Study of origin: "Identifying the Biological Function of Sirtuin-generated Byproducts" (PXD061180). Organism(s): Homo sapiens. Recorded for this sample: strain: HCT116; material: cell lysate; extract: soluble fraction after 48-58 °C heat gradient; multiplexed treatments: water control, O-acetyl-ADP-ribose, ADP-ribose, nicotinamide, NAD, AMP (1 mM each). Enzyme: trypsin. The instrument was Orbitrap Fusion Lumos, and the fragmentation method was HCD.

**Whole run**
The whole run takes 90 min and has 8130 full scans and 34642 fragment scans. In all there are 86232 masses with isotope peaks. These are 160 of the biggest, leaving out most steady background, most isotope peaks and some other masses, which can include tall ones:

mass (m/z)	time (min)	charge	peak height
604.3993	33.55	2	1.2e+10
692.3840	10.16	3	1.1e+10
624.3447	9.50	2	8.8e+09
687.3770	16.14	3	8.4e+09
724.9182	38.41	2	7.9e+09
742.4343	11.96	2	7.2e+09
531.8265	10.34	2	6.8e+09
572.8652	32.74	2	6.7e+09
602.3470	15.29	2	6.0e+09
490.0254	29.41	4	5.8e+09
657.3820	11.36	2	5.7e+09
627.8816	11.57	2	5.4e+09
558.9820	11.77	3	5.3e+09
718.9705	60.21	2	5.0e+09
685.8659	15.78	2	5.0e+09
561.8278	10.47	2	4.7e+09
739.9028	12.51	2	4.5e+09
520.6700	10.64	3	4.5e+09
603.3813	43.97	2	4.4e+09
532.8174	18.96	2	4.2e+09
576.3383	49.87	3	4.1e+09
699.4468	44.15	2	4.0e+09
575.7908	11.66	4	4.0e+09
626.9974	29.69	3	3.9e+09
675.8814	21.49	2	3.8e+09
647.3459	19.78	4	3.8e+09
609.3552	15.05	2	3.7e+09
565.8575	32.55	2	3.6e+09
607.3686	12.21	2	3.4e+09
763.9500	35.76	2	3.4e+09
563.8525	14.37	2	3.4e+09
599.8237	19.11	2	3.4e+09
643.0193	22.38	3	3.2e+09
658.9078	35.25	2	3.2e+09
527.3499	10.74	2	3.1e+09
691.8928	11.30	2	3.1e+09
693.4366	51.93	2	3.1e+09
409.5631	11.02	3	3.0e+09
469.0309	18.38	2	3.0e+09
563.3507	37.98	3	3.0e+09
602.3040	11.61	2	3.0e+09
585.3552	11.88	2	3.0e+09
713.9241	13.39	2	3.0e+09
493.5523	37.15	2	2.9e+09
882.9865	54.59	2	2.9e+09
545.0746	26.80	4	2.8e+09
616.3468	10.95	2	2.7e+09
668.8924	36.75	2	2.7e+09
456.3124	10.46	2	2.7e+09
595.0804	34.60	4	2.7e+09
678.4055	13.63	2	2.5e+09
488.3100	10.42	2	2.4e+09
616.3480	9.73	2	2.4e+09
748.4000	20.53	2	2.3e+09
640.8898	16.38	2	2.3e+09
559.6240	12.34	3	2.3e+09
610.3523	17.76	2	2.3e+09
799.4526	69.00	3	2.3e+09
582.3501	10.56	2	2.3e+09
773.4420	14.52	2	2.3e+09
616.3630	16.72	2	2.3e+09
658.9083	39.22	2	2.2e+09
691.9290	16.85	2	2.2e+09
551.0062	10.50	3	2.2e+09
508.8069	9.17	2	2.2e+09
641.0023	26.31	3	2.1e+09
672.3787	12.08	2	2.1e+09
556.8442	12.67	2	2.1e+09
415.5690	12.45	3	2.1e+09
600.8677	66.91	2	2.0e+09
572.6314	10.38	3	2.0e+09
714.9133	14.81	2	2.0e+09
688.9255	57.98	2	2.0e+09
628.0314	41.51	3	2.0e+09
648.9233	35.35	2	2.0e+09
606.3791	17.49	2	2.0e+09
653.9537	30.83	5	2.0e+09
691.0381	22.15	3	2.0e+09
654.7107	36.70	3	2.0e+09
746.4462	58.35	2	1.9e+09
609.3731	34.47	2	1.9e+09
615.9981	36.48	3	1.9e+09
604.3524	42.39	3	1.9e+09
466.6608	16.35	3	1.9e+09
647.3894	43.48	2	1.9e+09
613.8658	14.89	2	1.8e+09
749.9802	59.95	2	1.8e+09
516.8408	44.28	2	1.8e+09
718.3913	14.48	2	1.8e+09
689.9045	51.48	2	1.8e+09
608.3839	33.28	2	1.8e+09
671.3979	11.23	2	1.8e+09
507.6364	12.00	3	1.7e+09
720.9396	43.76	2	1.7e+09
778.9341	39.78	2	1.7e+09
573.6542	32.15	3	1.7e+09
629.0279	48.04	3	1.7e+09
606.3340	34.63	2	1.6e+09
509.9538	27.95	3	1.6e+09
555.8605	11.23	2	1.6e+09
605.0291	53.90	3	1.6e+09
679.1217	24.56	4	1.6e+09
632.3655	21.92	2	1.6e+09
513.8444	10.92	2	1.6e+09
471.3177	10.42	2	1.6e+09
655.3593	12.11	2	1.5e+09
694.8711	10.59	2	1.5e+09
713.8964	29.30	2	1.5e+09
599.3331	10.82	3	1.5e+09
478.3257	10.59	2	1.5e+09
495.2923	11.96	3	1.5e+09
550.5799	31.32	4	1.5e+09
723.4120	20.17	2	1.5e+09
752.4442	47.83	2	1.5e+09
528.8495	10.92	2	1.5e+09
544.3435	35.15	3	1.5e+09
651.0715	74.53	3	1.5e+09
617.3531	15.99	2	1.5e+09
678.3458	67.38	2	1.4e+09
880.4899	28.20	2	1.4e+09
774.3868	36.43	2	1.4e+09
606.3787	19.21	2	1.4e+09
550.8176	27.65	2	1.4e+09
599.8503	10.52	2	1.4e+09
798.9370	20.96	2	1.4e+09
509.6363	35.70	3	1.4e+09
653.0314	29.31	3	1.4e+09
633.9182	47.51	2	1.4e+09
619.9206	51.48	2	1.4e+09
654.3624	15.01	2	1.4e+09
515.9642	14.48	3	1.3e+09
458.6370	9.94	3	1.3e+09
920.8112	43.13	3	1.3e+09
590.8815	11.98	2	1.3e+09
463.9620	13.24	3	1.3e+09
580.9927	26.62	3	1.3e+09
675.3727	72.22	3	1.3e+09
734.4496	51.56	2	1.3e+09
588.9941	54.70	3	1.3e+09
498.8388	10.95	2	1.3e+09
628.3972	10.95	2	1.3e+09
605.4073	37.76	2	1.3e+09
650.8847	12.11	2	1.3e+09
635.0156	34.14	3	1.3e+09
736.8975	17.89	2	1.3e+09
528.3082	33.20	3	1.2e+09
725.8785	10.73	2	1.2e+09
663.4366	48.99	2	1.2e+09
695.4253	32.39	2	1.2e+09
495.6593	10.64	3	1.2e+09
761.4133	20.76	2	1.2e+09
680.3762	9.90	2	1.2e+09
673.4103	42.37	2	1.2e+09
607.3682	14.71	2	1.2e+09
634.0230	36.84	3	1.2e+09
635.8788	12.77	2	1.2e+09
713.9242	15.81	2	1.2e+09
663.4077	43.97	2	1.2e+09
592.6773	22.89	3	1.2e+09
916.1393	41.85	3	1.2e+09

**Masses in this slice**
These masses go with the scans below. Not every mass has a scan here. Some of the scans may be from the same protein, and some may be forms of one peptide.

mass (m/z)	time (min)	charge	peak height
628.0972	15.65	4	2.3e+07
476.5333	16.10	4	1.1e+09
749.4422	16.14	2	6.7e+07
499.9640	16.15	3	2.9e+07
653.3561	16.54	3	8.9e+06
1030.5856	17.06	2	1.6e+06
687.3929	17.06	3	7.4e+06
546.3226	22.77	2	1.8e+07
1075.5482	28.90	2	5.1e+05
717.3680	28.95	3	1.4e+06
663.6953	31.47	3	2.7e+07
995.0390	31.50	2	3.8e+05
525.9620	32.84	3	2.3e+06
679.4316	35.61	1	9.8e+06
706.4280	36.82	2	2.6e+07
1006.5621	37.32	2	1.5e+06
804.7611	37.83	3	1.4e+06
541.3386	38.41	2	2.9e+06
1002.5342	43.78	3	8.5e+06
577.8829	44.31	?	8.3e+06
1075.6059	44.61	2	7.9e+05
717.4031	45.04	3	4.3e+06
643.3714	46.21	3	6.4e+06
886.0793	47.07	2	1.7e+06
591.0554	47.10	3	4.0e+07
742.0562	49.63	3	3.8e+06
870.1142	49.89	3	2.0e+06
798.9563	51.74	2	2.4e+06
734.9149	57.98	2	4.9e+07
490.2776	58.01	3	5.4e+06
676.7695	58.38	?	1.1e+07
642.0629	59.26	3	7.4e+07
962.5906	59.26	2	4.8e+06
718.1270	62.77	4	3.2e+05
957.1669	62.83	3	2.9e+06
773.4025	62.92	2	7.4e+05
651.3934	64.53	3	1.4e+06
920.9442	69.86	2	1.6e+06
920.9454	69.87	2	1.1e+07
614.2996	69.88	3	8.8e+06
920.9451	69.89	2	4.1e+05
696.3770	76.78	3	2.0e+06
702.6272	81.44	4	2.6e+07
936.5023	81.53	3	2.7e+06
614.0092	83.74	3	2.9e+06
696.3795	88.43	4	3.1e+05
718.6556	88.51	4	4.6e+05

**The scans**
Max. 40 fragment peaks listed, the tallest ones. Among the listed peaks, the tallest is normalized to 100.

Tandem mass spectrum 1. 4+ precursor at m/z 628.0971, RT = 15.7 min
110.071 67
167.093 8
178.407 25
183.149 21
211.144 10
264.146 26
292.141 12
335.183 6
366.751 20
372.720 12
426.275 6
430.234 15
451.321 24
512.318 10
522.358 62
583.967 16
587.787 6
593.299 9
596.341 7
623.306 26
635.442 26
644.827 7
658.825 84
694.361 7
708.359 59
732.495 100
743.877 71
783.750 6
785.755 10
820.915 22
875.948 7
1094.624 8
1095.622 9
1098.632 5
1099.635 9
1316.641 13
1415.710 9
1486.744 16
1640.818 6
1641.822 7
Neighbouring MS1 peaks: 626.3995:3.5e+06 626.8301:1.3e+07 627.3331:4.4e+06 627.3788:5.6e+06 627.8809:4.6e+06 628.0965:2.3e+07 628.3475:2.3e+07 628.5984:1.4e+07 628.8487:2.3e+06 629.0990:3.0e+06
Call: (+304.21)-ARPDDEEGAAVAPGHPLAK(+304.21)
Est. probability: 99%
Source protein: Choline/ethanolamine transporter FLVCR1 (FLVCR1, Q9Y5Y0)
Assigned peaks: H immonium at 110.071, int PL-28 at 183.149, int PL at 211.144, int PGH at 292.141, y(4)^2+ at 366.751, b(4)^2+ at 372.720, b(5)^2+ at 430.234, y(1) at 451.321, y(7)^2+ at 512.318, y(2) at 522.358, b(8)^2+ at 587.787, b(15)^3+ at 593.299, b(9)^2+ at 623.306, y(3) at 635.442, b(10)^2+ at 658.825, b(11)^2+ at 708.359, y(4) at 732.495, b(12)^2+ at 743.877, b(14)^2+ at 820.915, b(10) at 1316.641, b(11) at 1415.710, b(12) at 1486.744, b(14) at 1640.818, b(14) isotope at 1641.822

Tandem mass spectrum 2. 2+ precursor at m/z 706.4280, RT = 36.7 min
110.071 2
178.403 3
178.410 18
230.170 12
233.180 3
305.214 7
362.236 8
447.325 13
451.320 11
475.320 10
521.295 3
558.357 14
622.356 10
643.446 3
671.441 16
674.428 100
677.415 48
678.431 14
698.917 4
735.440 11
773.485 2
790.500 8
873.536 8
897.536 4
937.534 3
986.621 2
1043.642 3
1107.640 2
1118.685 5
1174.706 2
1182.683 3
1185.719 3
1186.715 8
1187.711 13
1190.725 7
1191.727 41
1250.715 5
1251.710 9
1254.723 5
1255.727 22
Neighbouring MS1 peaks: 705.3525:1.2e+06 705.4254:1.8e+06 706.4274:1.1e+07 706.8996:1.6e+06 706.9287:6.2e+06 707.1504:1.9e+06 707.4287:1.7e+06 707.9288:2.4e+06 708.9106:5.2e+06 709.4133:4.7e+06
Call: (+304.21)-GIM(+15.99)LPEK(+304.21)
Est. probability: 99%
Source protein: 10 kDa heat shock protein, mitochondrial (HSPE1, P61604)
Assigned peaks: intact tag at 305.214, b(1) at 362.236, a(2) at 447.325, y(1) at 451.320, b(2) at 475.320, b(3)-64 at 558.357, b(3) at 622.356, b(4)-64 at 671.441, parent-64^2+ at 674.428, y(3) at 677.415, b(4) at 735.440, y(4) at 790.500, y(5)-64 at 873.536, b(6)-64 at 897.536, y(5) at 937.534, y(6)-64 at 986.621

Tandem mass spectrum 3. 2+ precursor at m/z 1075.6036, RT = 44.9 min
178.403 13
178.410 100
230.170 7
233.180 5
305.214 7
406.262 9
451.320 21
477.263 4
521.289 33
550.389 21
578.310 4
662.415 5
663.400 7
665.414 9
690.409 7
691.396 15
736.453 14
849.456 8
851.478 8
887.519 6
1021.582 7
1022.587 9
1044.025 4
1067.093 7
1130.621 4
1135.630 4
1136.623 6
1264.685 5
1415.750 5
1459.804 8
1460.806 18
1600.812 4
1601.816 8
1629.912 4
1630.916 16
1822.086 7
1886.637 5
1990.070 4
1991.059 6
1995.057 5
Call: (+304.21)-TN(+0.98)GLPVQNGIDADVK(+304.21)
Est. probability: 99%
Source protein: Pumilio homolog 1 (PUM1, Q14671)
Assigned peaks: intact tag at 305.214, b(1) at 406.262, y(1) at 451.320, b(2) at 521.289, y(2) at 550.389, b(3) at 578.310, a(4) at 663.400, y(3) at 665.414, b(4) at 691.396, y(4) at 736.453, y(5) at 851.478, b(6) at 887.519, y(7) at 1021.582, parent-17^2+ at 1067.093, y(8) at 1135.630, y(11) at 1459.804, b(13) at 1600.812, b(13) isotope at 1601.816, y(13) at 1629.912

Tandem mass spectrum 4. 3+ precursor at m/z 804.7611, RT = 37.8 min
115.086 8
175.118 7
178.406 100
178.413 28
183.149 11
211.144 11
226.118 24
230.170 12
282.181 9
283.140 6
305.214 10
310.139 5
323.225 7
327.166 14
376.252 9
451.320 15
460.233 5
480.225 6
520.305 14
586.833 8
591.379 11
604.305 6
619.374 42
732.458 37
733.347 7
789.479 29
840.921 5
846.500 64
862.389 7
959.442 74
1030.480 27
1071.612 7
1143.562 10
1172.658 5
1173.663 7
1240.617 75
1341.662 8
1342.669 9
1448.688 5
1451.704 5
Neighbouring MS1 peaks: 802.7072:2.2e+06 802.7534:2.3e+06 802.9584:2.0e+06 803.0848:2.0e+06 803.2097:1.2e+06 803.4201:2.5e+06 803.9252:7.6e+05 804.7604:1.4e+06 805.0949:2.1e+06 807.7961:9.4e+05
Call: (+304.21)-ASGVLGGPQTPLAPEEETQAR
Est. probability: 99%
Source protein: Choline/ethanolamine transporter FLVCR1 (FLVCR1, Q9Y5Y0)
Assigned peaks: y(1) at 175.118, int PL-28 at 183.149, int PL at 211.144, int PQ at 226.118, int PLA at 282.181, int GPQ at 283.140, intact tag at 305.214, int PQT at 327.166, b(1) at 376.252, y(8)^2+ at 480.225, b(3) at 520.305, a(4) at 591.379, y(5) at 604.305, b(4) at 619.374, b(5) at 732.458, y(6) at 733.347, b(6) at 789.479, y(16)^2+ at 840.921, b(7) at 846.500, y(7) at 862.389, y(8) at 959.442, y(9) at 1030.480, b(9) at 1071.612, y(10) at 1143.562, b(10) at 1172.658, b(10) isotope at 1173.663, y(11) at 1240.617, y(12) at 1341.662, y(12) isotope at 1342.669, y(13)-18 at 1451.704

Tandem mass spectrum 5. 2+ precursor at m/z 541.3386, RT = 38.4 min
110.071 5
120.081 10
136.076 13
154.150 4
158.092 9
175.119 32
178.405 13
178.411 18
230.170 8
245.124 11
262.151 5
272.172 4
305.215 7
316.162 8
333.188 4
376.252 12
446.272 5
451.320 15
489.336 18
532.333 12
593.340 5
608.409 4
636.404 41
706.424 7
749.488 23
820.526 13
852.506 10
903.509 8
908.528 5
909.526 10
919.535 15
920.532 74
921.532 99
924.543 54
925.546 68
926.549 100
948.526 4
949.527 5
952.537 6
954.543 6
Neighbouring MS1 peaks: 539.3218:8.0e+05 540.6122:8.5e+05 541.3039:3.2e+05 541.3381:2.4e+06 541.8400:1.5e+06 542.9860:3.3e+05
Call: (+304.21)-ALFLASR
Est. probability: 99%
Source protein: Integrin alpha-5 (ITGA5, P08648)
Assigned peaks: F immonium at 120.081, y(1)-17 at 158.092, y(1) at 175.119, y(2)-17 at 245.124, y(2) at 262.151, intact tag at 305.215, y(3)-17 at 316.162, y(3) at 333.188, b(1) at 376.252, y(4) at 446.272, b(2) at 489.336, parent-18^2+ at 532.333, y(5) at 593.340, a(3) at 608.409, b(3) at 636.404, y(6) at 706.424, b(4) at 749.488, b(5) at 820.526

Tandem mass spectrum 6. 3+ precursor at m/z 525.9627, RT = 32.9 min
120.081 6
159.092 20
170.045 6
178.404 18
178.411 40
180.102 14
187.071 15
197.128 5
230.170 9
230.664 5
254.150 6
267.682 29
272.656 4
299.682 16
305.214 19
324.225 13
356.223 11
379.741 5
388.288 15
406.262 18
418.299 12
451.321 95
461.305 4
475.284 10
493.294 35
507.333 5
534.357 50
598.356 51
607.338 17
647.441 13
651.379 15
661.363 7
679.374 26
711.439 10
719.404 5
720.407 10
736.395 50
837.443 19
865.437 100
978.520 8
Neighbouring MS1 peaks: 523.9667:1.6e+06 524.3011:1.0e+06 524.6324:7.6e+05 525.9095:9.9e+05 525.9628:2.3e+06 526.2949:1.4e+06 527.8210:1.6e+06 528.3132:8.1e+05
Call: (+304.21)-TSWGELM(+15.99)K(+304.21)
Est. probability: 99%
Source protein: Guanidinoacetate N-methyltransferase (GAMT, Q14353)
Assigned peaks: W immonium at 159.092, int GE at 187.071, y(2)-64^2+ at 267.682, y(2)^2+ at 299.682, intact tag at 305.214, y(3)-64^2+ at 324.225, y(3)^2+ at 356.223, b(1) at 406.262, y(1) at 451.321, b(2)-18 at 475.284, b(2) at 493.294, y(2)-64 at 534.357, y(2) at 598.356, y(3)-64 at 647.441, a(3) at 651.379, b(3)-18 at 661.363, b(3) at 679.374, y(3) at 711.439, b(4) at 736.395, a(5) at 837.443, b(5) at 865.437, b(6) at 978.520

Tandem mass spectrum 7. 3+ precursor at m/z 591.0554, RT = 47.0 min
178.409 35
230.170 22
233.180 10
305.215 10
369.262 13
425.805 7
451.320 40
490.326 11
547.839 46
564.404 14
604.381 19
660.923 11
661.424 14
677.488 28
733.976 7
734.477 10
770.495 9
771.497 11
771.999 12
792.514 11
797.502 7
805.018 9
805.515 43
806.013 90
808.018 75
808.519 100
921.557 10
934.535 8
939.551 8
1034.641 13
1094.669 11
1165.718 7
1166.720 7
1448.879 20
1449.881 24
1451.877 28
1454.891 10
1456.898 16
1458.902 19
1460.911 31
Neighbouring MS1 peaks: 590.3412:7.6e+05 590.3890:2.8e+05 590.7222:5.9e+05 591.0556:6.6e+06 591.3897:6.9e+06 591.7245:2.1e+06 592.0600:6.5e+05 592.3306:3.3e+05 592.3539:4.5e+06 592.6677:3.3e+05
Call: (+304.21)-K(+304.21)IEDLIK(+304.21)
Est. probability: 99%
Source protein: Dynactin subunit 3 (DCTN3, O75935)
Assigned peaks: intact tag at 305.215, b(1)^2+ at 369.262, b(2)^2+ at 425.805, y(1) at 451.320, b(3)^2+ at 490.326, b(4)^2+ at 547.839, y(2) at 564.404, b(5)^2+ at 604.381, b(6)^2+ at 660.923, b(6)^2+ isotope at 661.424, y(3) at 677.488, y(4) at 792.514, y(5) at 921.557, y(6) at 1034.641, b(4) at 1094.669

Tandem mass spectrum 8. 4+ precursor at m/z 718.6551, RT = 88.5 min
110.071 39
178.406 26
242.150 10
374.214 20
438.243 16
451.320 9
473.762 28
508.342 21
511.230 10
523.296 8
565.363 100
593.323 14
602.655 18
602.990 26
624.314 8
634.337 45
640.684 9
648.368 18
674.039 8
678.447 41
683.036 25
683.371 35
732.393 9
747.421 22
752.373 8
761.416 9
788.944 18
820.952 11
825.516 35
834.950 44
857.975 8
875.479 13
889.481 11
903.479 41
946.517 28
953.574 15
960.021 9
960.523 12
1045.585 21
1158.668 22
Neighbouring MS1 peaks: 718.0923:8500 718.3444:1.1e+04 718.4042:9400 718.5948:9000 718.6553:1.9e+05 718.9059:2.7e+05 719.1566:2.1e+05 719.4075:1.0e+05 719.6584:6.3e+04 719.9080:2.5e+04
Call: (+304.21)-EAELQAVLHPEFHIQFLGGK(+304.21)
Est. probability: 99%
Source protein: FAST kinase domain-containing protein 4 (TBRG4, Q969Z0)
Assigned peaks: H immonium at 110.071, int LQ at 242.150, y(1) at 451.320, y(2) at 508.342, int HPEF at 511.230, y(3) at 565.363, b(13)^3+ at 602.655, b(13)^3+ isotope at 602.990, int PEFHI at 624.314, b(3) at 634.337, b(9)^2+ at 648.368, y(4) at 678.447, b(15)^3+ at 683.036, b(15)^3+ isotope at 683.371, b(4) at 747.421, int PEFHIQ at 752.373, b(11)^2+ at 761.416, y(11)^2+ at 788.944, y(5) at 825.516, b(12)^2+ at 834.950, b(5) at 875.479, b(13)^2+ at 903.479, b(6) at 946.517, y(6) at 953.574, b(14)^2+ at 960.021, b(14)^2+ isotope at 960.523, b(7) at 1045.585, b(8) at 1158.668

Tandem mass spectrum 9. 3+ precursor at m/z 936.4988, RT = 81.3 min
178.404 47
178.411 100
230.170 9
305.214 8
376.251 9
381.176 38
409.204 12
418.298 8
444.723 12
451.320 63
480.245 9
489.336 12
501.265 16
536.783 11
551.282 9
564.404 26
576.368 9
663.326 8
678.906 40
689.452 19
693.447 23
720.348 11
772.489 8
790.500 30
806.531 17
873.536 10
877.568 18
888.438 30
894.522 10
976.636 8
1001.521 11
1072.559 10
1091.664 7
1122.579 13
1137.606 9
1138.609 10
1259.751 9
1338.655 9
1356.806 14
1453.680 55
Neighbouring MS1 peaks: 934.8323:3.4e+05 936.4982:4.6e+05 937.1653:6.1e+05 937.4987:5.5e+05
Call: (+304.21)-GGEDGPAIAIDLSGINETNDLK(+304.21)
Est. probability: 90%
Source protein: Plastin-1 (PLS1, Q14651)
Assigned peaks: intact tag at 305.214, y(1) at 451.320, y(2) at 564.404, b(4) at 663.326, b(5) at 720.348, b(7) at 888.438, y(5) at 894.522, b(8) at 1001.521, b(9) at 1072.559, y(7) at 1137.606, y(7) isotope at 1138.609

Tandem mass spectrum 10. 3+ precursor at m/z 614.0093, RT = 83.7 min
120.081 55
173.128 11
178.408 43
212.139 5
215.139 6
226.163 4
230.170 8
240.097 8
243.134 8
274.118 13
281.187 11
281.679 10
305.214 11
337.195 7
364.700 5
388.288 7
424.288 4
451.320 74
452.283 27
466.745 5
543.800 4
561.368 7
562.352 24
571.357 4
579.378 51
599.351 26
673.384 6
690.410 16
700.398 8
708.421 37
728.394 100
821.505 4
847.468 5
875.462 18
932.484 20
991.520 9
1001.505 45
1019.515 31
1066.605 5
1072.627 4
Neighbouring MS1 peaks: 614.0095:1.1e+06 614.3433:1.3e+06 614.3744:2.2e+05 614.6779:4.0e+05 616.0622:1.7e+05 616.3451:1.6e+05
Call: (+304.21)-FFEFGSLEQK(+304.21)
Est. probability: 99%
Source protein: Pumilio homolog 1 (PUM1, Q14671)
Assigned peaks: F immonium at 120.081, int LE-28 at 215.139, y(1)^2+ at 226.163, int LE at 243.134, y(2)-17^2+ at 281.679, intact tag at 305.214, a(1) at 424.288, y(1) at 451.320, b(1) at 452.283, y(2)-18 at 561.368, y(2)-17 at 562.352, a(2) at 571.357, y(2) at 579.378, b(2) at 599.351, y(3)-18 at 690.410, a(3) at 700.398, y(3) at 708.421, b(3) at 728.394, y(4) at 821.505, a(4) at 847.468, b(4) at 875.462, b(5) at 932.484, a(6) at 991.520, b(6)-18 at 1001.505, b(6) at 1019.515

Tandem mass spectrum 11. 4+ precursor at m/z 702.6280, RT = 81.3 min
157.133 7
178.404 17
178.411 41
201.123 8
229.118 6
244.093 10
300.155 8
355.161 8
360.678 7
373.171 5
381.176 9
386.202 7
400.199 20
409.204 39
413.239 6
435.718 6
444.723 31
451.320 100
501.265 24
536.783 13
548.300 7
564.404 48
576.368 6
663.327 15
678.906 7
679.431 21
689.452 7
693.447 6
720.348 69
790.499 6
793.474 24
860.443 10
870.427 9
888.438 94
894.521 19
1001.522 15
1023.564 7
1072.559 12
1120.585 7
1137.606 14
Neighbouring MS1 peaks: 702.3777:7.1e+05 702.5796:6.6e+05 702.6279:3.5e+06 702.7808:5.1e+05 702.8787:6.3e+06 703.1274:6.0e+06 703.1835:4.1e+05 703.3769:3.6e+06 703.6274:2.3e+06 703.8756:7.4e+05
Same neutral mass as scan 9, at another charge and at about the same time. Shared peaks include that scan's b(5), b(7), b(8), b(9), y(1), y(2), y(5) and y(7).
Call: (+304.21)-GGEDGPAIAIDLSGINETNDLK(+304.21)
Est. probability: 99%
Source protein: Plastin-1 (PLS1, Q14651)
Assigned peaks: int LS at 201.123, int ID at 229.118, int NE at 244.093, int AID at 300.155, int DLSG at 373.171, int IAID at 413.239, y(1) at 451.320, b(3) at 548.300, y(2) at 564.404, b(4) at 663.327, y(3) at 679.431, b(5) at 720.348, y(4) at 793.474, a(7) at 860.443, b(7)-18 at 870.427, b(7) at 888.438, y(5) at 894.521, b(8) at 1001.522, y(6) at 1023.564, b(9) at 1072.559, y(7)-17 at 1120.585, y(7) at 1137.606

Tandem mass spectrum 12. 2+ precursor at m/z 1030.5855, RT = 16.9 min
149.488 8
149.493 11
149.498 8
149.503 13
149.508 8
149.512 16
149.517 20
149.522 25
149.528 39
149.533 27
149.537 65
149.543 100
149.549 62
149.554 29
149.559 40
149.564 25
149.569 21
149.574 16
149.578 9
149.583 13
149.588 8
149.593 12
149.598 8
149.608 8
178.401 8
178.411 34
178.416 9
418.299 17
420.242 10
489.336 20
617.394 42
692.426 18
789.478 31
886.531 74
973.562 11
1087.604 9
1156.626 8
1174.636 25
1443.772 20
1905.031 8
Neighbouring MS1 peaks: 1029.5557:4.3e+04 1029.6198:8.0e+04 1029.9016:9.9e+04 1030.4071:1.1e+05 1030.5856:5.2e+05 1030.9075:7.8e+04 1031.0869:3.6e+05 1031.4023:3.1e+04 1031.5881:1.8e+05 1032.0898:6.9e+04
Call: (+304.21)-LAQPTGSQSPPPGSK(+304.21)
Est. probability: 99%
Source protein: FAST kinase domain-containing protein 4 (TBRG4, Q969Z0)
Assigned peaks: b(1) at 418.299, b(2) at 489.336, b(3) at 617.394, y(4) at 692.426, y(5) at 789.478, y(6) at 886.531, y(7) at 973.562, b(8) at 1087.604, b(9)-18 at 1156.626, b(9) at 1174.636, y(12) at 1443.772

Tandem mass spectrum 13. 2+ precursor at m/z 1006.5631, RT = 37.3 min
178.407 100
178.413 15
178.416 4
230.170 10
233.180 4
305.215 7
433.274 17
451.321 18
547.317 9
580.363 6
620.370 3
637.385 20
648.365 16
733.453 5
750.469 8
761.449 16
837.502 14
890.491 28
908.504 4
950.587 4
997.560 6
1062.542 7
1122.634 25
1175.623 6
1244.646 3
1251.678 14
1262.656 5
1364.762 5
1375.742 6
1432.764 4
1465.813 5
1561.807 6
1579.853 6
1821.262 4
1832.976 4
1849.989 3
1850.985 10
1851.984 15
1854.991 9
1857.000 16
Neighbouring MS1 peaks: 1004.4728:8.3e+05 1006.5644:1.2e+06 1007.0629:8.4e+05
Call: (+304.21)-QNTIEN(+0.98)GLSLGEK(+304.21)
Est. probability: 90%
Source protein: Zinc finger FYVE domain-containing protein 16 (ZFYVE16, Q7Z3T8)
Assigned peaks: intact tag at 305.215, b(1) at 433.274, y(1) at 451.321, b(2) at 547.317, y(2) at 580.363, a(3) at 620.370, y(3) at 637.385, b(3) at 648.365, a(4) at 733.453, y(4) at 750.469, b(4) at 761.449, y(5) at 837.502, b(5) at 890.491, y(6) at 950.587, parent-18^2+ at 997.560, b(7) at 1062.542, y(8) at 1122.634, b(8) at 1175.623, b(9)-18 at 1244.646, y(9) at 1251.678, b(9) at 1262.656, y(10) at 1364.762, b(10) at 1375.742, b(11) at 1432.764, y(11) at 1465.813, b(12) at 1561.807, y(12) at 1579.853

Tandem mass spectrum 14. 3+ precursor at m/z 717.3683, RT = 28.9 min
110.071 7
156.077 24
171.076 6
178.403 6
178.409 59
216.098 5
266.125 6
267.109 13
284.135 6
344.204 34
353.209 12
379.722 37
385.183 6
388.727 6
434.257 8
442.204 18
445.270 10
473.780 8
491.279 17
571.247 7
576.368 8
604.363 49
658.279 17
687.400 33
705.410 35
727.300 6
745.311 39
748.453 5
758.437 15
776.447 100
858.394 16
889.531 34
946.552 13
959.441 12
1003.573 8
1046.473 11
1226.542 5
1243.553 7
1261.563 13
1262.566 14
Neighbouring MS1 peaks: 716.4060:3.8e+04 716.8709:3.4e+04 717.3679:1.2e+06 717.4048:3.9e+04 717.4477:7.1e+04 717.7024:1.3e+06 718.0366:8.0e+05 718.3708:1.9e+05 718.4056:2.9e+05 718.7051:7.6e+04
Call: (+304.21)-EGITAIGGTSTISSEGTQH
Est. probability: 99%
Source protein: Plastin-1 (PLS1, Q14651)
Assigned peaks: H immonium at 110.071, y(1) at 156.077, int GGT at 216.098, y(2)-18 at 266.125, y(2)-17 at 267.109, y(2) at 284.135, y(3) at 385.183, b(1) at 434.257, y(4) at 442.204, b(2) at 491.279, y(5) at 571.247, a(3) at 576.368, b(3) at 604.363, y(6) at 658.279, b(4)-18 at 687.400, b(4) at 705.410, y(7)-18 at 727.300, y(7) at 745.311, a(5) at 748.453, b(5)-18 at 758.437, b(5) at 776.447, y(8) at 858.394, b(6) at 889.531, b(7) at 946.552, y(9) at 959.441, b(8) at 1003.573, y(10) at 1046.473, y(13)-18 at 1243.553, y(13) at 1261.563, y(13) isotope at 1262.566

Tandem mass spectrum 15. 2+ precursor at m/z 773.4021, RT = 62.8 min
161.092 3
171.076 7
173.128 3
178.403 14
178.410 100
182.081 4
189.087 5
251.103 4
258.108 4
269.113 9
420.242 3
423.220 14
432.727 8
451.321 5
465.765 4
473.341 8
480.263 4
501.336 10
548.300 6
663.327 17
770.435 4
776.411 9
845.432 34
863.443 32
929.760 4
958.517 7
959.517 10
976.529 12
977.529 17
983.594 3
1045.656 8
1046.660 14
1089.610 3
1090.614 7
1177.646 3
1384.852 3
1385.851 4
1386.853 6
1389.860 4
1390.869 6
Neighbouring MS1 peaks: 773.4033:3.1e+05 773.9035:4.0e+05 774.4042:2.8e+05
Call: (+304.21)-DQDLSILSTSY
Est. probability: 99%
Source protein: Zinc finger FYVE domain-containing protein 16 (ZFYVE16, Q7Z3T8)
Assigned peaks: y(1) at 182.081, y(2)-18 at 251.103, y(2) at 269.113, b(1) at 420.242, b(2) at 548.300, b(3) at 663.327, b(4) at 776.411, b(5)-18 at 845.432, b(5) at 863.443, b(6)-18 at 958.517, b(6) at 976.529, b(7) at 1089.610

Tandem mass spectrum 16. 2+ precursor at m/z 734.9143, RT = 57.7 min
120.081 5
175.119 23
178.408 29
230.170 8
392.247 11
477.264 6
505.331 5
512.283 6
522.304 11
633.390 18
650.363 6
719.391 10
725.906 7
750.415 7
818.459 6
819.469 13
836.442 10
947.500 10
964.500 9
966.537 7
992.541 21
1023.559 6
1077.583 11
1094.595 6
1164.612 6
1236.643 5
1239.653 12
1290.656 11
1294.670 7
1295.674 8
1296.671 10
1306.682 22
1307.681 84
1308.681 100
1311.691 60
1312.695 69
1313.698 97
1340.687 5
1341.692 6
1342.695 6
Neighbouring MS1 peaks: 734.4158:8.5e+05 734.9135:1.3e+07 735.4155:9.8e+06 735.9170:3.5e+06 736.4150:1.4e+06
Call: (+304.21)-SLQWFGATVR
Est. probability: 99%
Source protein: Integrin alpha-5 (ITGA5, P08648)
Assigned peaks: F immonium at 120.081, y(1) at 175.119, b(1) at 392.247, b(2) at 505.331, b(3) at 633.390, y(6) at 650.363, parent-18^2+ at 725.906, b(4) at 819.469, y(7) at 836.442, y(8) at 964.500, b(5) at 966.537, b(6) at 1023.559, y(9) at 1077.583, b(7) at 1094.595
Probable second peptide in the scan: (+304.21)-GDLEVELSFR (2+, m/z 734.90): b(2) at 477.264, y(4) at 522.304, b(4) at 719.391, y(6) at 750.415, b(5) at 818.459, b(6) at 947.500, y(8) at 992.541

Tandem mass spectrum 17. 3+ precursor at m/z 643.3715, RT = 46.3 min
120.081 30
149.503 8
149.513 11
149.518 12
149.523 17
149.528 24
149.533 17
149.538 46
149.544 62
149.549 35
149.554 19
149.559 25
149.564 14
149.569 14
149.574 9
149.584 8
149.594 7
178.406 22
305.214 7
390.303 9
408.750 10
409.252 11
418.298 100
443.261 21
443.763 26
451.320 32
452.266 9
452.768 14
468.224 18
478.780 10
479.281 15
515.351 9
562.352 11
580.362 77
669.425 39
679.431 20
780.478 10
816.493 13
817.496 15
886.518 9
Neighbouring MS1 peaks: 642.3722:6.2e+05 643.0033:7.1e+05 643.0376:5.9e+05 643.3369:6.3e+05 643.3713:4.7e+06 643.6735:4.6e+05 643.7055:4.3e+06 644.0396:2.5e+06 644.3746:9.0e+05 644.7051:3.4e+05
Call: (+304.21)-LPPGFSASSTVEK(+304.21)
Est. probability: 99%
Source protein: Nuclear pore complex protein Nup155 (NUP155, O75694)
Assigned peaks: F immonium at 120.081, intact tag at 305.214, a(1) at 390.303, b(1) at 418.298, y(1) at 451.320, b(2) at 515.351, y(2)-18 at 562.352, y(2) at 580.362, b(4) at 669.425, y(3) at 679.431, y(4) at 780.478, b(5) at 816.493

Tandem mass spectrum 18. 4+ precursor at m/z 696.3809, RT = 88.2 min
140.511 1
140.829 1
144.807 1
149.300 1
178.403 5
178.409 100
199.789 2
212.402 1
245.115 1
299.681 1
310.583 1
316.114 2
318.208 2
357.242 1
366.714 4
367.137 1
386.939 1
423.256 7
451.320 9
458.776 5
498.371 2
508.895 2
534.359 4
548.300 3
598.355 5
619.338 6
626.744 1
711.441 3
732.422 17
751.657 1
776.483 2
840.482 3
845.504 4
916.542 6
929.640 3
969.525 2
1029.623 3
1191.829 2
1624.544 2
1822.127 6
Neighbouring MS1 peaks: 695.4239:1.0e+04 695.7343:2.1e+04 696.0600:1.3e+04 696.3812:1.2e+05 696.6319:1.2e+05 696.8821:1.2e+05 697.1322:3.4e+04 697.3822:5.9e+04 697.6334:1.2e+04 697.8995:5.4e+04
Call: (+304.21)-NEALIALLNEGEELEELM(+15.99)K(+304.21)
Est. probability: 99%
Source protein: Plastin-1 (PLS1, Q14651)
Assigned peaks: y(2)^2+ at 299.681, int EGE at 316.114, y(1) at 451.320, y(2)-64 at 534.359, b(2) at 548.300, y(2) at 598.355, b(3) at 619.338, y(3) at 711.441, b(4) at 732.422, y(4)-64 at 776.483, y(4) at 840.482, b(5) at 845.504, b(6) at 916.542, y(5) at 969.525, b(7) at 1029.623

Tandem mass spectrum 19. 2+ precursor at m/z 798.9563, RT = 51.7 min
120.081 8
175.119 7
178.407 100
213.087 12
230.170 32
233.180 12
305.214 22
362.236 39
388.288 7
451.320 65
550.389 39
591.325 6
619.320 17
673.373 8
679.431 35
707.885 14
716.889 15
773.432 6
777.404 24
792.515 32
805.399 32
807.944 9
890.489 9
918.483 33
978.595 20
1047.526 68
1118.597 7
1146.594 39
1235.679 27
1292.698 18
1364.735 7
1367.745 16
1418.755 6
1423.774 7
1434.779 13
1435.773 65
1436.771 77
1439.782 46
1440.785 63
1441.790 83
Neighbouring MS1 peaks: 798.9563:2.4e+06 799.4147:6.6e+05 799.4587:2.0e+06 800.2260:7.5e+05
Call: (+304.21)-GPC(+57.02)WLEVK(+304.21)
Est. probability: 99%
Source protein: DNA polymerase alpha catalytic subunit (POLA1, P09884)
Assigned peaks: intact tag at 305.214, b(1) at 362.236, y(1) at 451.320, y(2) at 550.389, a(3) at 591.325, b(3) at 619.320, y(3) at 679.431, a(4) at 777.404, y(4) at 792.515, b(4) at 805.399, a(5) at 890.489, b(5) at 918.483, y(5) at 978.595, b(6) at 1047.526, a(7) at 1118.597, b(7) at 1146.594, y(7) at 1235.679

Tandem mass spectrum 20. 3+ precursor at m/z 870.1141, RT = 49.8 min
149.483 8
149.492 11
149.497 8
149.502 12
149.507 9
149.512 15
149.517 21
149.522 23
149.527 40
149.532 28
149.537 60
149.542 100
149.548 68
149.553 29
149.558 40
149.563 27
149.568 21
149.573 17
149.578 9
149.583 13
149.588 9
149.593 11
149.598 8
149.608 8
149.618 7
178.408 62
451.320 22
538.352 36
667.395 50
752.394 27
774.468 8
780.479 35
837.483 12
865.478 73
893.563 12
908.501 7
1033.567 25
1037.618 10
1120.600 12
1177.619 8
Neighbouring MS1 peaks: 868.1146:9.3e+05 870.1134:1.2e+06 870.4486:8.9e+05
Call: (+304.21)-SLSC(+57.02)LPASGSM(+15.99)C(+57.02)GSLIESK(+304.21)
Est. probability: 99%
Source protein: Zinc finger FYVE domain-containing protein 16 (ZFYVE16, Q7Z3T8)
Assigned peaks: y(1) at 451.320, y(2) at 538.352, y(3) at 667.395, b(4) at 752.394, y(4) at 780.479, a(5) at 837.483, b(5) at 865.478, y(5) at 893.563, b(7) at 1033.567, y(7) at 1037.618, b(8) at 1120.600, b(9) at 1177.619

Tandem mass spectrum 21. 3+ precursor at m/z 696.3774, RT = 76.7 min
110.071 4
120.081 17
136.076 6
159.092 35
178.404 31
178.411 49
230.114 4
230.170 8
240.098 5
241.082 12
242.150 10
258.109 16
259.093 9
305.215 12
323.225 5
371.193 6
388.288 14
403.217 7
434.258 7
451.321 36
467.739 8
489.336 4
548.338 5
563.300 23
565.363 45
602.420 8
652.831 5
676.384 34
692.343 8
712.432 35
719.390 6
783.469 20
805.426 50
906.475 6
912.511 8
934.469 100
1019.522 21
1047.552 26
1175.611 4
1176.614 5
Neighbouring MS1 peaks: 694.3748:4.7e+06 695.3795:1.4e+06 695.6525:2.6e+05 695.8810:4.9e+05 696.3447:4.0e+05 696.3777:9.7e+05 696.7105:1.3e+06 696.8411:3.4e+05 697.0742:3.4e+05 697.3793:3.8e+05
Call: (+304.21)-EELEELQEAFNK(+304.21)
Est. probability: 99%
Source protein: Plastin-1 (PLS1, Q14651)
Assigned peaks: F immonium at 120.081, int QE-28 at 230.114, int QE-18 at 240.098, int EE-18 at 241.082, int LQ at 242.150, int QE at 258.109, int EE at 259.093, intact tag at 305.215, int ELQ at 371.193, b(1) at 434.258, y(1) at 451.321, y(2)-17 at 548.338, b(2) at 563.300, y(2) at 565.363, b(3) at 676.384, y(3) at 712.432, y(4) at 783.469, b(4) at 805.426, a(5) at 906.475, y(5) at 912.511, b(5) at 934.469, b(6) at 1047.552, b(7) at 1175.611, b(7) isotope at 1176.614

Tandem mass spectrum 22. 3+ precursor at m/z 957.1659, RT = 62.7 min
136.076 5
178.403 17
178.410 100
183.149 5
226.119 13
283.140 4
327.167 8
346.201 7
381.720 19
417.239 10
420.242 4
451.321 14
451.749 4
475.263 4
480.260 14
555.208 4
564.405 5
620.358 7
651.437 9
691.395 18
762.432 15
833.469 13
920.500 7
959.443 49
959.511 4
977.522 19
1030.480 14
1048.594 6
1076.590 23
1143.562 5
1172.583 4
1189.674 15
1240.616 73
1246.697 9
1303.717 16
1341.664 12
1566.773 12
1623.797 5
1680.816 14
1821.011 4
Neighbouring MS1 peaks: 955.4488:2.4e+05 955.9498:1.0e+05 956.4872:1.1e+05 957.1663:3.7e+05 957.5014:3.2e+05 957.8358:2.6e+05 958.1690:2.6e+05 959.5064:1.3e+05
Against scan 4, the neutral mass is about 457.21 Da heavier. The peaks in common include that scan's y(8), y(9), y(10), y(11) and y(12). Moved by the same mass: scan 4's b(1) to 833.469 (b(6) here), b(3) to 977.522 (b(8) here), b(4) to 1076.590 (b(9) here), b(5) to 1189.674 (b(10) here), b(6) to 1246.697 (b(11) here).
Call: (+304.21)-DSLAAASGVLGGPQTPLAPEEETQAR
Est. probability: 99%
Source protein: Choline/ethanolamine transporter FLVCR1 (FLVCR1, Q9Y5Y0)
Assigned peaks: int PQ at 226.119, int GPQ at 283.140, int PQT at 327.167, b(1) at 420.242, y(4) at 475.263, b(3) at 620.358, b(4) at 691.395, b(5) at 762.432, b(6) at 833.469, b(7) at 920.500, y(8) at 959.443, b(8)-18 at 959.511, b(8) at 977.522, y(9) at 1030.480, a(9) at 1048.594, b(9) at 1076.590, y(10) at 1143.562, b(10) at 1189.674, y(11) at 1240.616, b(11) at 1246.697, b(12) at 1303.717, y(12) at 1341.664, y(14) at 1566.773, y(15) at 1623.797, y(16) at 1680.816

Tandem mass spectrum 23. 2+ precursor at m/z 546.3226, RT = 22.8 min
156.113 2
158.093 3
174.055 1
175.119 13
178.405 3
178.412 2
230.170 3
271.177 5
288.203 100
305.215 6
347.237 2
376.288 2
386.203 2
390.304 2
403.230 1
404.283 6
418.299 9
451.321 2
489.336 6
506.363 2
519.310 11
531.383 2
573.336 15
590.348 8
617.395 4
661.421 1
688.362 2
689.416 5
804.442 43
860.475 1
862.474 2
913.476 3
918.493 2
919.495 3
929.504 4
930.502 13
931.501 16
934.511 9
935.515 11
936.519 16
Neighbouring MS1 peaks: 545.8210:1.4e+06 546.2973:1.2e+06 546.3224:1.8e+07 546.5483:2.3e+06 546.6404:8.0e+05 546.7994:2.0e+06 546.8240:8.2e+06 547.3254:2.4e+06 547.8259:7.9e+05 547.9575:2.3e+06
Call: (+304.21)-VDAVDLR
Est. probability: 99%
Source protein: Zinc finger FYVE domain-containing protein 16 (ZFYVE16, Q7Z3T8)
Assigned peaks: y(1)-17 at 158.093, y(1) at 175.119, y(2)-17 at 271.177, y(2) at 288.203, intact tag at 305.215, a(1) at 376.288, y(3)-17 at 386.203, y(3) at 403.230, b(1) at 404.283, b(2) at 519.310, y(5) at 573.336, b(3) at 590.348, a(4) at 661.421, y(6) at 688.362, b(4) at 689.416, b(5) at 804.442

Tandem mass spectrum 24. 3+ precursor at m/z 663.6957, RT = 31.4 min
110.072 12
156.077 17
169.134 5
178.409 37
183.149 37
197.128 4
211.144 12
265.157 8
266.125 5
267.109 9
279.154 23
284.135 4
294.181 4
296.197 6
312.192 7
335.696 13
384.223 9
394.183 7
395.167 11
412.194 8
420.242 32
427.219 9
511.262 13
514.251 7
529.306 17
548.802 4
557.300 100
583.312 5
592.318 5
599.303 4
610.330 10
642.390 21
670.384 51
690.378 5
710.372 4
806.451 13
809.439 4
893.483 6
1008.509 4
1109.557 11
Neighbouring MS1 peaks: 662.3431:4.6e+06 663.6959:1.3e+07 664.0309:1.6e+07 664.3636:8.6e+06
Call: (+304.21)-DHIPITDSPVVVQQH
Est. probability: 99%
Source protein: Nuclear pore complex protein Nup155 (NUP155, O75694)
Assigned peaks: H immonium at 110.072, y(1) at 156.077, int PV-28 at 169.134, int IP-28 at 183.149, int PV at 197.128, int IP at 211.144, y(2)-18 at 266.125, y(2)-17 at 267.109, b(2)^2+ at 279.154, y(2) at 284.135, int PIT-18 at 294.181, int PVV at 296.197, int PIT at 312.192, b(3)^2+ at 335.696, b(4)^2+ at 384.223, y(3)-18 at 394.183, y(3)-17 at 395.167, y(3) at 412.194, b(1) at 420.242, int PITD at 427.219, y(4) at 511.262, int PITDS at 514.251, a(2) at 529.306, b(7)^2+ at 548.802, b(2) at 557.300, b(8)-18^2+ at 583.312, b(8)^2+ at 592.318, y(5) at 610.330, a(3) at 642.390, b(3) at 670.384, b(10)^2+ at 690.378, y(7) at 806.451, y(8) at 893.483, y(9) at 1008.509, y(10) at 1109.557

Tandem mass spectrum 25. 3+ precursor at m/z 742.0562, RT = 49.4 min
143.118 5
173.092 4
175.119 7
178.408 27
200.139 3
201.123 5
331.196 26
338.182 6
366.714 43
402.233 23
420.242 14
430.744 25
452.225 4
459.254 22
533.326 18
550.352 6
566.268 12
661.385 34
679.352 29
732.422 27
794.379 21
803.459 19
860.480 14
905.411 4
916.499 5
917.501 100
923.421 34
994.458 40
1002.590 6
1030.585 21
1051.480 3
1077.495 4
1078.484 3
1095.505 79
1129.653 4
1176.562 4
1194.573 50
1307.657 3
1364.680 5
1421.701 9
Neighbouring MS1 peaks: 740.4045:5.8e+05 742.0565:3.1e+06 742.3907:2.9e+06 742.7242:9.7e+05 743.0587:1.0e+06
Call: (+304.21)-DIQAAGGIVTAEDLNNYR
Est. probability: 99%
Source protein: Glutathione hydrolase 1 proenzyme (GGT1, P19440) (or a close relative)
Assigned peaks: int TA at 173.092, y(1) at 175.119, int VT at 201.123, y(2) at 338.182, b(1) at 420.242, y(3) at 452.225, b(2) at 533.326, y(4) at 566.268, b(3) at 661.385, y(5) at 679.352, b(4) at 732.422, y(6) at 794.379, b(5) at 803.459, b(6) at 860.480, y(7)-18 at 905.411, b(7) at 917.501, y(7) at 923.421, y(8) at 994.458, a(8) at 1002.590, b(8) at 1030.585, y(9)-18 at 1077.495, y(9)-17 at 1078.484, y(9) at 1095.505, b(9) at 1129.653, y(10)-18 at 1176.562, y(10) at 1194.573, y(11) at 1307.657, y(12) at 1364.680, y(13) at 1421.701

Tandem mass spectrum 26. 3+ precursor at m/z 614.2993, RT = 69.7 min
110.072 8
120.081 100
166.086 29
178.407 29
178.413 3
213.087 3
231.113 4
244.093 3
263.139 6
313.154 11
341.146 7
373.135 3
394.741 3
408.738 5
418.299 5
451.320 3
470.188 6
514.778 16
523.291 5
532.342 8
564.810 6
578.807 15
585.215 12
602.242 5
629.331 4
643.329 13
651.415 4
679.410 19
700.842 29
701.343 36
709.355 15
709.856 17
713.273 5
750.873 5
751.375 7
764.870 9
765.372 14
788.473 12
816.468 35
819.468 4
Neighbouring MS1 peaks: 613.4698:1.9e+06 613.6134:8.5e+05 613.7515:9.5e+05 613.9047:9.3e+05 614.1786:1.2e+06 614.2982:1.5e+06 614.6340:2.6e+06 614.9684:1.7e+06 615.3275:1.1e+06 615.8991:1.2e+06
Call: (+304.21)-LNFHPDQEDQFF
Est. probability: 99%
Source protein: FAST kinase domain-containing protein 4 (TBRG4, Q969Z0)
Assigned peaks: H immonium at 110.072, F immonium at 120.081, y(1) at 166.086, int PD at 213.087, int DQ at 244.093, y(2) at 313.154, int PDQ at 341.146, int DQE at 373.135, b(4)^2+ at 408.738, b(1) at 418.299, int PDQE at 470.188, b(6)^2+ at 514.778, b(2) at 532.342, b(7)^2+ at 578.807, int PDQED at 585.215, b(8)^2+ at 643.329, a(3) at 651.415, b(3) at 679.410, b(9)^2+ at 700.842, b(9)^2+ isotope at 701.343, int PDQEDQ at 713.273, b(10)^2+ at 764.870, b(10)^2+ isotope at 765.372, a(4) at 788.473, b(4) at 816.468

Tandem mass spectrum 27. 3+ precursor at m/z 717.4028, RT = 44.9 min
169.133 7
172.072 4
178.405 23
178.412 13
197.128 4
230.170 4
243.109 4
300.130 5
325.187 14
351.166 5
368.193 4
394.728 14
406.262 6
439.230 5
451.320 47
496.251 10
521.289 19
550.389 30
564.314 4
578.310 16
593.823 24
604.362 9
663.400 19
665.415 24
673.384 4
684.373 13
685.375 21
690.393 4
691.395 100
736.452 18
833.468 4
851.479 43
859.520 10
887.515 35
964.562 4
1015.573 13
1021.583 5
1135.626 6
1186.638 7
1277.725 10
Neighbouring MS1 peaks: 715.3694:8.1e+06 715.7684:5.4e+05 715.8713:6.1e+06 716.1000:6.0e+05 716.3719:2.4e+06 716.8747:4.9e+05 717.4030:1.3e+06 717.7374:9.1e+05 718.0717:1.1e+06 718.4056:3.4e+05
Same neutral mass as scan 3, in a different charge state and at about the same time. Shared peaks include scan 3's b(6), y(1), y(2), y(3), y(4), y(5), y(7) and y(8).
Call: (+304.21)-TN(+0.98)GLPVQNGIDADVK(+304.21)
Est. probability: 99%
Source protein: Pumilio homolog 1 (PUM1, Q14671)
Assigned peaks: int PV-28 at 169.133, int NG at 172.072, int PV at 197.128, int QN at 243.109, int QNG at 300.130, int PVQ at 325.187, b(1) at 406.262, int PVQN at 439.230, y(1) at 451.320, int PVQNG at 496.251, b(2) at 521.289, y(2) at 550.389, b(3) at 578.310, a(4) at 663.400, y(3) at 665.415, b(4)-18 at 673.384, b(4) at 691.395, y(4) at 736.452, y(5)-18 at 833.468, y(5) at 851.479, a(6) at 859.520, b(6) at 887.515, y(6) at 964.562, b(7) at 1015.573, y(7) at 1021.583, y(8) at 1135.626, b(9) at 1186.638

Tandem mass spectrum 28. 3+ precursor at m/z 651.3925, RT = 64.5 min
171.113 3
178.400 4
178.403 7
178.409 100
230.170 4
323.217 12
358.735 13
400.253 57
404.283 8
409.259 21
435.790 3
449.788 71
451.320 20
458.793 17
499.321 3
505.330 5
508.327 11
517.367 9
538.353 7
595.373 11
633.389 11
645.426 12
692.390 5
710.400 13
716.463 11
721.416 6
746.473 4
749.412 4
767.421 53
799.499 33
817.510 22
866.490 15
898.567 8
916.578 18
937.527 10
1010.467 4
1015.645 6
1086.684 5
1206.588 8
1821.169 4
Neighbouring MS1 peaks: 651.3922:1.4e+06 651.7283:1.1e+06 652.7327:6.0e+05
Call: (+304.21)-VLQATVVAVGS(+27.99)GSK(+304.21)
Est. probability: 90%
Source protein: 10 kDa heat shock protein, mitochondrial (HSPE1, P61604)
Assigned peaks: int VA at 171.113, b(1) at 404.283, y(1) at 451.320, b(2) at 517.367, y(2) at 538.353, y(3) at 595.373, b(3) at 645.426, y(4)-18 at 692.390, y(4) at 710.400, b(4) at 716.463, y(5)-18 at 749.412, y(5) at 767.421, b(5)-18 at 799.499, b(5) at 817.510, y(6) at 866.490, b(6)-18 at 898.567, b(6) at 916.578, y(7) at 937.527, b(7) at 1015.645, b(8) at 1086.684

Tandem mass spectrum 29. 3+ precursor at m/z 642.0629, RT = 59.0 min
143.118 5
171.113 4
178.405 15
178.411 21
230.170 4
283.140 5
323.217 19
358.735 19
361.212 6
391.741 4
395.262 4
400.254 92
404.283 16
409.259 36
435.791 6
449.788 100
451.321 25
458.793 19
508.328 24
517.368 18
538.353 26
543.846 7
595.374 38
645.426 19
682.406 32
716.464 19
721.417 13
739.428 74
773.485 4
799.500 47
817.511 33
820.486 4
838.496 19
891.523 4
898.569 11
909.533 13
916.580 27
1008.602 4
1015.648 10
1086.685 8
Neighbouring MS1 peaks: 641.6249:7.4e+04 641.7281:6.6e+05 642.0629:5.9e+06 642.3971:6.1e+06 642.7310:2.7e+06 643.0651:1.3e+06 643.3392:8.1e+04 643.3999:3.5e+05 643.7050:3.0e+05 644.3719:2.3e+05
Compared with scan 28, the neutral mass is about 27.99 Da lighter. The peaks in common include that scan's b(4), b(5), b(6), b(7), b(8), y(1), y(2) and y(3). Moved by the same mass: scan 28's y(4) to 682.406, y(5) to 739.428, y(6) to 838.496, y(7) to 909.533.
Call: (+304.21)-VLQATVVAVGSGSK(+304.21)
Est. probability: 99%
Source protein: 10 kDa heat shock protein, mitochondrial (HSPE1, P61604)
Assigned peaks: int VA-28 at 143.118, int VA at 171.113, y(5)-18^2+ at 361.212, b(1) at 404.283, y(1) at 451.321, b(2) at 517.368, y(2) at 538.353, y(3) at 595.374, b(3) at 645.426, y(4) at 682.406, b(4) at 716.464, y(5)-18 at 721.417, y(5) at 739.428, b(5)-18 at 799.500, b(5) at 817.511, y(6)-18 at 820.486, y(6) at 838.496, y(7)-18 at 891.523, b(6)-18 at 898.569, y(7) at 909.533, b(6) at 916.580, y(8) at 1008.602, b(7) at 1015.648, b(8) at 1086.685

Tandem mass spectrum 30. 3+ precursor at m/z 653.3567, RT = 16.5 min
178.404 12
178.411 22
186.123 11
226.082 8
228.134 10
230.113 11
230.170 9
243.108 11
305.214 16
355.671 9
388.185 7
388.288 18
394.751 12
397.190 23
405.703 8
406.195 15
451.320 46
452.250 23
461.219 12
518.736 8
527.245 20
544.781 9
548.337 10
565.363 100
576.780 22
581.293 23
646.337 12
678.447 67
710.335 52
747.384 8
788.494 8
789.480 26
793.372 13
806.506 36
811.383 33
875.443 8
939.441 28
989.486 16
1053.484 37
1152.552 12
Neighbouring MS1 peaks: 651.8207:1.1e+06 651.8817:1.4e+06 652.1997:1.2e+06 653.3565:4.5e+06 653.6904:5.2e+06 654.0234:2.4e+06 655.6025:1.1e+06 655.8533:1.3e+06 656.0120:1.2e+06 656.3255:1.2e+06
Call: (+304.21)-M(+15.99)EETQNVQLNK(+304.21)
Est. probability: 99%
Source protein: Vacuolar protein sorting-associated protein 37B (VPS37B, Q9H9H4)
Assigned peaks: int VQ at 228.134, int TQ at 230.113, int QN at 243.108, intact tag at 305.214, y(1) at 451.320, b(1) at 452.250, y(2)-17 at 548.337, y(2) at 565.363, b(2) at 581.293, b(3)-64 at 646.337, y(3) at 678.447, b(3) at 710.335, b(4)-64 at 747.384, y(4)-18 at 788.494, y(4)-17 at 789.480, b(4)-18 at 793.372, y(4) at 806.506, b(4) at 811.383, b(5)-64 at 875.443, b(5) at 939.441, b(6)-64 at 989.486, b(6) at 1053.484, b(7) at 1152.552

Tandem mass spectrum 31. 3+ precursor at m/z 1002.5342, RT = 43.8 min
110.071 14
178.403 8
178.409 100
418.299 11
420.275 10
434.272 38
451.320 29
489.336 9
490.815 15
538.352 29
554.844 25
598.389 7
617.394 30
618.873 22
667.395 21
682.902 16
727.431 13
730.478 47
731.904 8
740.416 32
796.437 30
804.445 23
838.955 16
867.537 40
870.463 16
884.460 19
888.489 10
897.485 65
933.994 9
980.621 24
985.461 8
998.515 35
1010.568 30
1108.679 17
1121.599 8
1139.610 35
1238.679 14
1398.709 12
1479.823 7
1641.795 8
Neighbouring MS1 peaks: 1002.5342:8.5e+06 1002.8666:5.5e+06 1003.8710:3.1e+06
Call: (+304.21)-LAQIHIQQQDQC(+57.02)VEITEESK(+304.21)
Est. probability: 99%
Source protein: Dynactin subunit 3 (DCTN3, O75935)
Assigned peaks: H immonium at 110.071, b(1) at 418.299, b(5)^2+ at 434.272, y(1) at 451.320, b(2) at 489.336, b(6)^2+ at 490.815, y(2) at 538.352, b(7)^2+ at 554.844, b(3) at 617.394, b(8)^2+ at 618.873, y(3) at 667.395, b(9)^2+ at 682.902, b(4) at 730.478, b(10)-17^2+ at 731.904, b(10)^2+ at 740.416, y(4) at 796.437, b(11)^2+ at 804.445, b(5) at 867.537, b(12)^2+ at 884.460, y(5) at 897.485, b(13)^2+ at 933.994, b(6) at 980.621, b(14)^2+ at 998.515, y(6) at 1010.568, b(7) at 1108.679, y(7)-18 at 1121.599, y(7) at 1139.610, y(8) at 1238.679, y(9) at 1398.709, b(10) at 1479.823, y(11) at 1641.795

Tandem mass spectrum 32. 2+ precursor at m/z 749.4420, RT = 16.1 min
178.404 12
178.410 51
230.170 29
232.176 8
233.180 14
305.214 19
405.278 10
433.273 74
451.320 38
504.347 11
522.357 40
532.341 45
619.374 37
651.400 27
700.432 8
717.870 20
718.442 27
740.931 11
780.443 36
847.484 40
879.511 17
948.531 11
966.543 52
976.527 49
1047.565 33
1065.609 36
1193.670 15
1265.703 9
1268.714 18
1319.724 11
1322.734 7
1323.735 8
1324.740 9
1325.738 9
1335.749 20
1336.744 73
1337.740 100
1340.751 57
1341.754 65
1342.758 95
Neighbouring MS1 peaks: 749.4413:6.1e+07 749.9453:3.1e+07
Call: (+304.21)-QVSVEEAK(+304.21)
Est. probability: 99%
Source protein: Ras-related protein Ral-A (RALA, P11233)
Assigned peaks: intact tag at 305.214, a(1) at 405.278, b(1) at 433.273, y(1) at 451.320, a(2) at 504.347, y(2) at 522.357, b(2) at 532.341, b(3) at 619.374, y(3) at 651.400, b(4)-18 at 700.432, b(4) at 718.442, parent-17^2+ at 740.931, y(4) at 780.443, b(5) at 847.484, y(5) at 879.511, y(6)-18 at 948.531, y(6) at 966.543, b(6) at 976.527, b(7) at 1047.565, y(7) at 1065.609

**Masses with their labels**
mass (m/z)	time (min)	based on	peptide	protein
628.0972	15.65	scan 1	(+304.21)-ARPDDEEGAAVAPGHPLAK(+304.21)	FLVCR1
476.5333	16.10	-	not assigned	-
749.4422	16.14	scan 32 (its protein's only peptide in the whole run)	(+304.21)-QVSVEEAK(+304.21)	RALA (rests on one peptide)
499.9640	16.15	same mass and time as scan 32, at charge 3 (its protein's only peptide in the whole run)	(+304.21)-QVSVEEAK(+304.21)	RALA (rests on one peptide)
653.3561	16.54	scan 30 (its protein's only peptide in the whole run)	(+304.21)-M(+15.99)EETQNVQLNK(+304.21)	VPS37B (rests on one peptide)
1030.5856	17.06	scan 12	(+304.21)-LAQPTGSQSPPPGSK(+304.21)	TBRG4
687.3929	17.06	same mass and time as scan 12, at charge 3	(+304.21)-LAQPTGSQSPPPGSK(+304.21)	TBRG4
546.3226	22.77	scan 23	(+304.21)-VDAVDLR	ZFYVE16
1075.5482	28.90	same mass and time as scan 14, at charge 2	(+304.21)-EGITAIGGTSTISSEGTQH	PLS1
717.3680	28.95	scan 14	(+304.21)-EGITAIGGTSTISSEGTQH	PLS1
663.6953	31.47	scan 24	(+304.21)-DHIPITDSPVVVQQH	NUP155
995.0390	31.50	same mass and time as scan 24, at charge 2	(+304.21)-DHIPITDSPVVVQQH	NUP155
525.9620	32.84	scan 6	(+304.21)-TSWGELM(+15.99)K(+304.21)	GAMT
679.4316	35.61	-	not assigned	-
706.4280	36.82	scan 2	(+304.21)-GIM(+15.99)LPEK(+304.21)	HSPE1
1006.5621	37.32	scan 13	(+304.21)-QNTIEN(+0.98)GLSLGEK(+304.21)	ZFYVE16
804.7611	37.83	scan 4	(+304.21)-ASGVLGGPQTPLAPEEETQAR	FLVCR1
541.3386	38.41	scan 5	(+304.21)-ALFLASR	ITGA5
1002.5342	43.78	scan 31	(+304.21)-LAQIHIQQQDQC(+57.02)VEITEESK(+304.21)	DCTN3
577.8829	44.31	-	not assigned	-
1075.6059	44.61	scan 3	(+304.21)-TN(+0.98)GLPVQNGIDADVK(+304.21)	PUM1
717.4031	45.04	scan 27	(+304.21)-TN(+0.98)GLPVQNGIDADVK(+304.21)	PUM1
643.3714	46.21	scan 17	(+304.21)-LPPGFSASSTVEK(+304.21)	NUP155
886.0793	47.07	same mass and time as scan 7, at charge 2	(+304.21)-K(+304.21)IEDLIK(+304.21)	DCTN3
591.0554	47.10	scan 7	(+304.21)-K(+304.21)IEDLIK(+304.21)	DCTN3
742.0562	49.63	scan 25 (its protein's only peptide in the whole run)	(+304.21)-DIQAAGGIVTAEDLNNYR	GGT1 (or a close relative) (rests on one peptide)
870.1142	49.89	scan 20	(+304.21)-SLSC(+57.02)LPASGSM(+15.99)C(+57.02)GSLIESK(+304.21)	ZFYVE16
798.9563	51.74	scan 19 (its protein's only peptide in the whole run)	(+304.21)-GPC(+57.02)WLEVK(+304.21)	POLA1 (rests on one peptide)
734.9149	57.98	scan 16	(+304.21)-SLQWFGATVR	ITGA5
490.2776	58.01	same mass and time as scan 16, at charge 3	(+304.21)-SLQWFGATVR	ITGA5
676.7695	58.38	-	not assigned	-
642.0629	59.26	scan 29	(+304.21)-VLQATVVAVGSGSK(+304.21)	HSPE1
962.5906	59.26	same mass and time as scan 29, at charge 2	(+304.21)-VLQATVVAVGSGSK(+304.21)	HSPE1
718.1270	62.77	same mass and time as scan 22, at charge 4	(+304.21)-DSLAAASGVLGGPQTPLAPEEETQAR	FLVCR1
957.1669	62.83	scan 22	(+304.21)-DSLAAASGVLGGPQTPLAPEEETQAR	FLVCR1
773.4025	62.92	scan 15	(+304.21)-DQDLSILSTSY	ZFYVE16
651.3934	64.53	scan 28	(+304.21)-VLQATVVAVGS(+27.99)GSK(+304.21)	HSPE1
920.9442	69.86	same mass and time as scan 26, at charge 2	(+304.21)-LNFHPDQEDQFF	TBRG4
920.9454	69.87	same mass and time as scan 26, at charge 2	(+304.21)-LNFHPDQEDQFF	TBRG4
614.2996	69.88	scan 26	(+304.21)-LNFHPDQEDQFF	TBRG4
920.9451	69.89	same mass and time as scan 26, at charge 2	(+304.21)-LNFHPDQEDQFF	TBRG4
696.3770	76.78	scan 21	(+304.21)-EELEELQEAFNK(+304.21)	PLS1
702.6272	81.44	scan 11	(+304.21)-GGEDGPAIAIDLSGINETNDLK(+304.21)	PLS1
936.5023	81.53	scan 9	(+304.21)-GGEDGPAIAIDLSGINETNDLK(+304.21)	PLS1
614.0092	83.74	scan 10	(+304.21)-FFEFGSLEQK(+304.21)	PUM1
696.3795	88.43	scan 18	(+304.21)-NEALIALLNEGEELEELM(+15.99)K(+304.21)	PLS1
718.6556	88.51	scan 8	(+304.21)-EAELQAVLHPEFHIQFLGGK(+304.21)	TBRG4

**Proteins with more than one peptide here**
- Scans 1, 4 and 22: 3 peptides of Choline/ethanolamine transporter FLVCR1 (FLVCR1, Q9Y5Y0). These scans cover residues 2-20 and 55-80 of its 555 residues.
- Scans 2, 28 and 29: 2 peptides of 10 kDa heat shock protein, mitochondrial (HSPE1, P61604). These scans cover residues 30-36 and 41-54 of its 102 residues.
- Scans 3, 10 and 27: 2 peptides of Pumilio homolog 1 (PUM1, Q14671). These scans cover residues 279-293 and 905-914 of its 1186 residues.
- Scans 5 and 16: 2 peptides of Integrin alpha-5 (ITGA5, P08648). These scans cover residues 138-147 and 560-566 of its 1049 residues.
- Scans 7 and 31: 2 peptides of Dynactin subunit 3 (DCTN3, O75935). These scans cover residues 60-66 and 129-148 of its 186 residues.
- Scans 8, 12 and 26: 3 peptides of FAST kinase domain-containing protein 4 (TBRG4, Q969Z0). These scans cover residues 379-390, 424-443 and 545-559 of its 631 residues.
- Scans 9, 11, 14, 18 and 21: 4 peptides of Plastin-1 (PLS1, Q14651). These scans cover residues 11-22, 100-118, 247-265 and 312-333 of its 629 residues.
- Scans 13, 15, 20 and 23: 4 peptides of Zinc finger FYVE domain-containing protein 16 (ZFYVE16, Q7Z3T8). These scans cover residues 374-392, 602-614, 1373-1379 and 1438-1448 of its 1539 residues.
- Scans 17 and 24: 2 peptides of Nuclear pore complex protein Nup155 (NUP155, O75694). These scans cover residues 392-404 and 479-493 of its 1391 residues.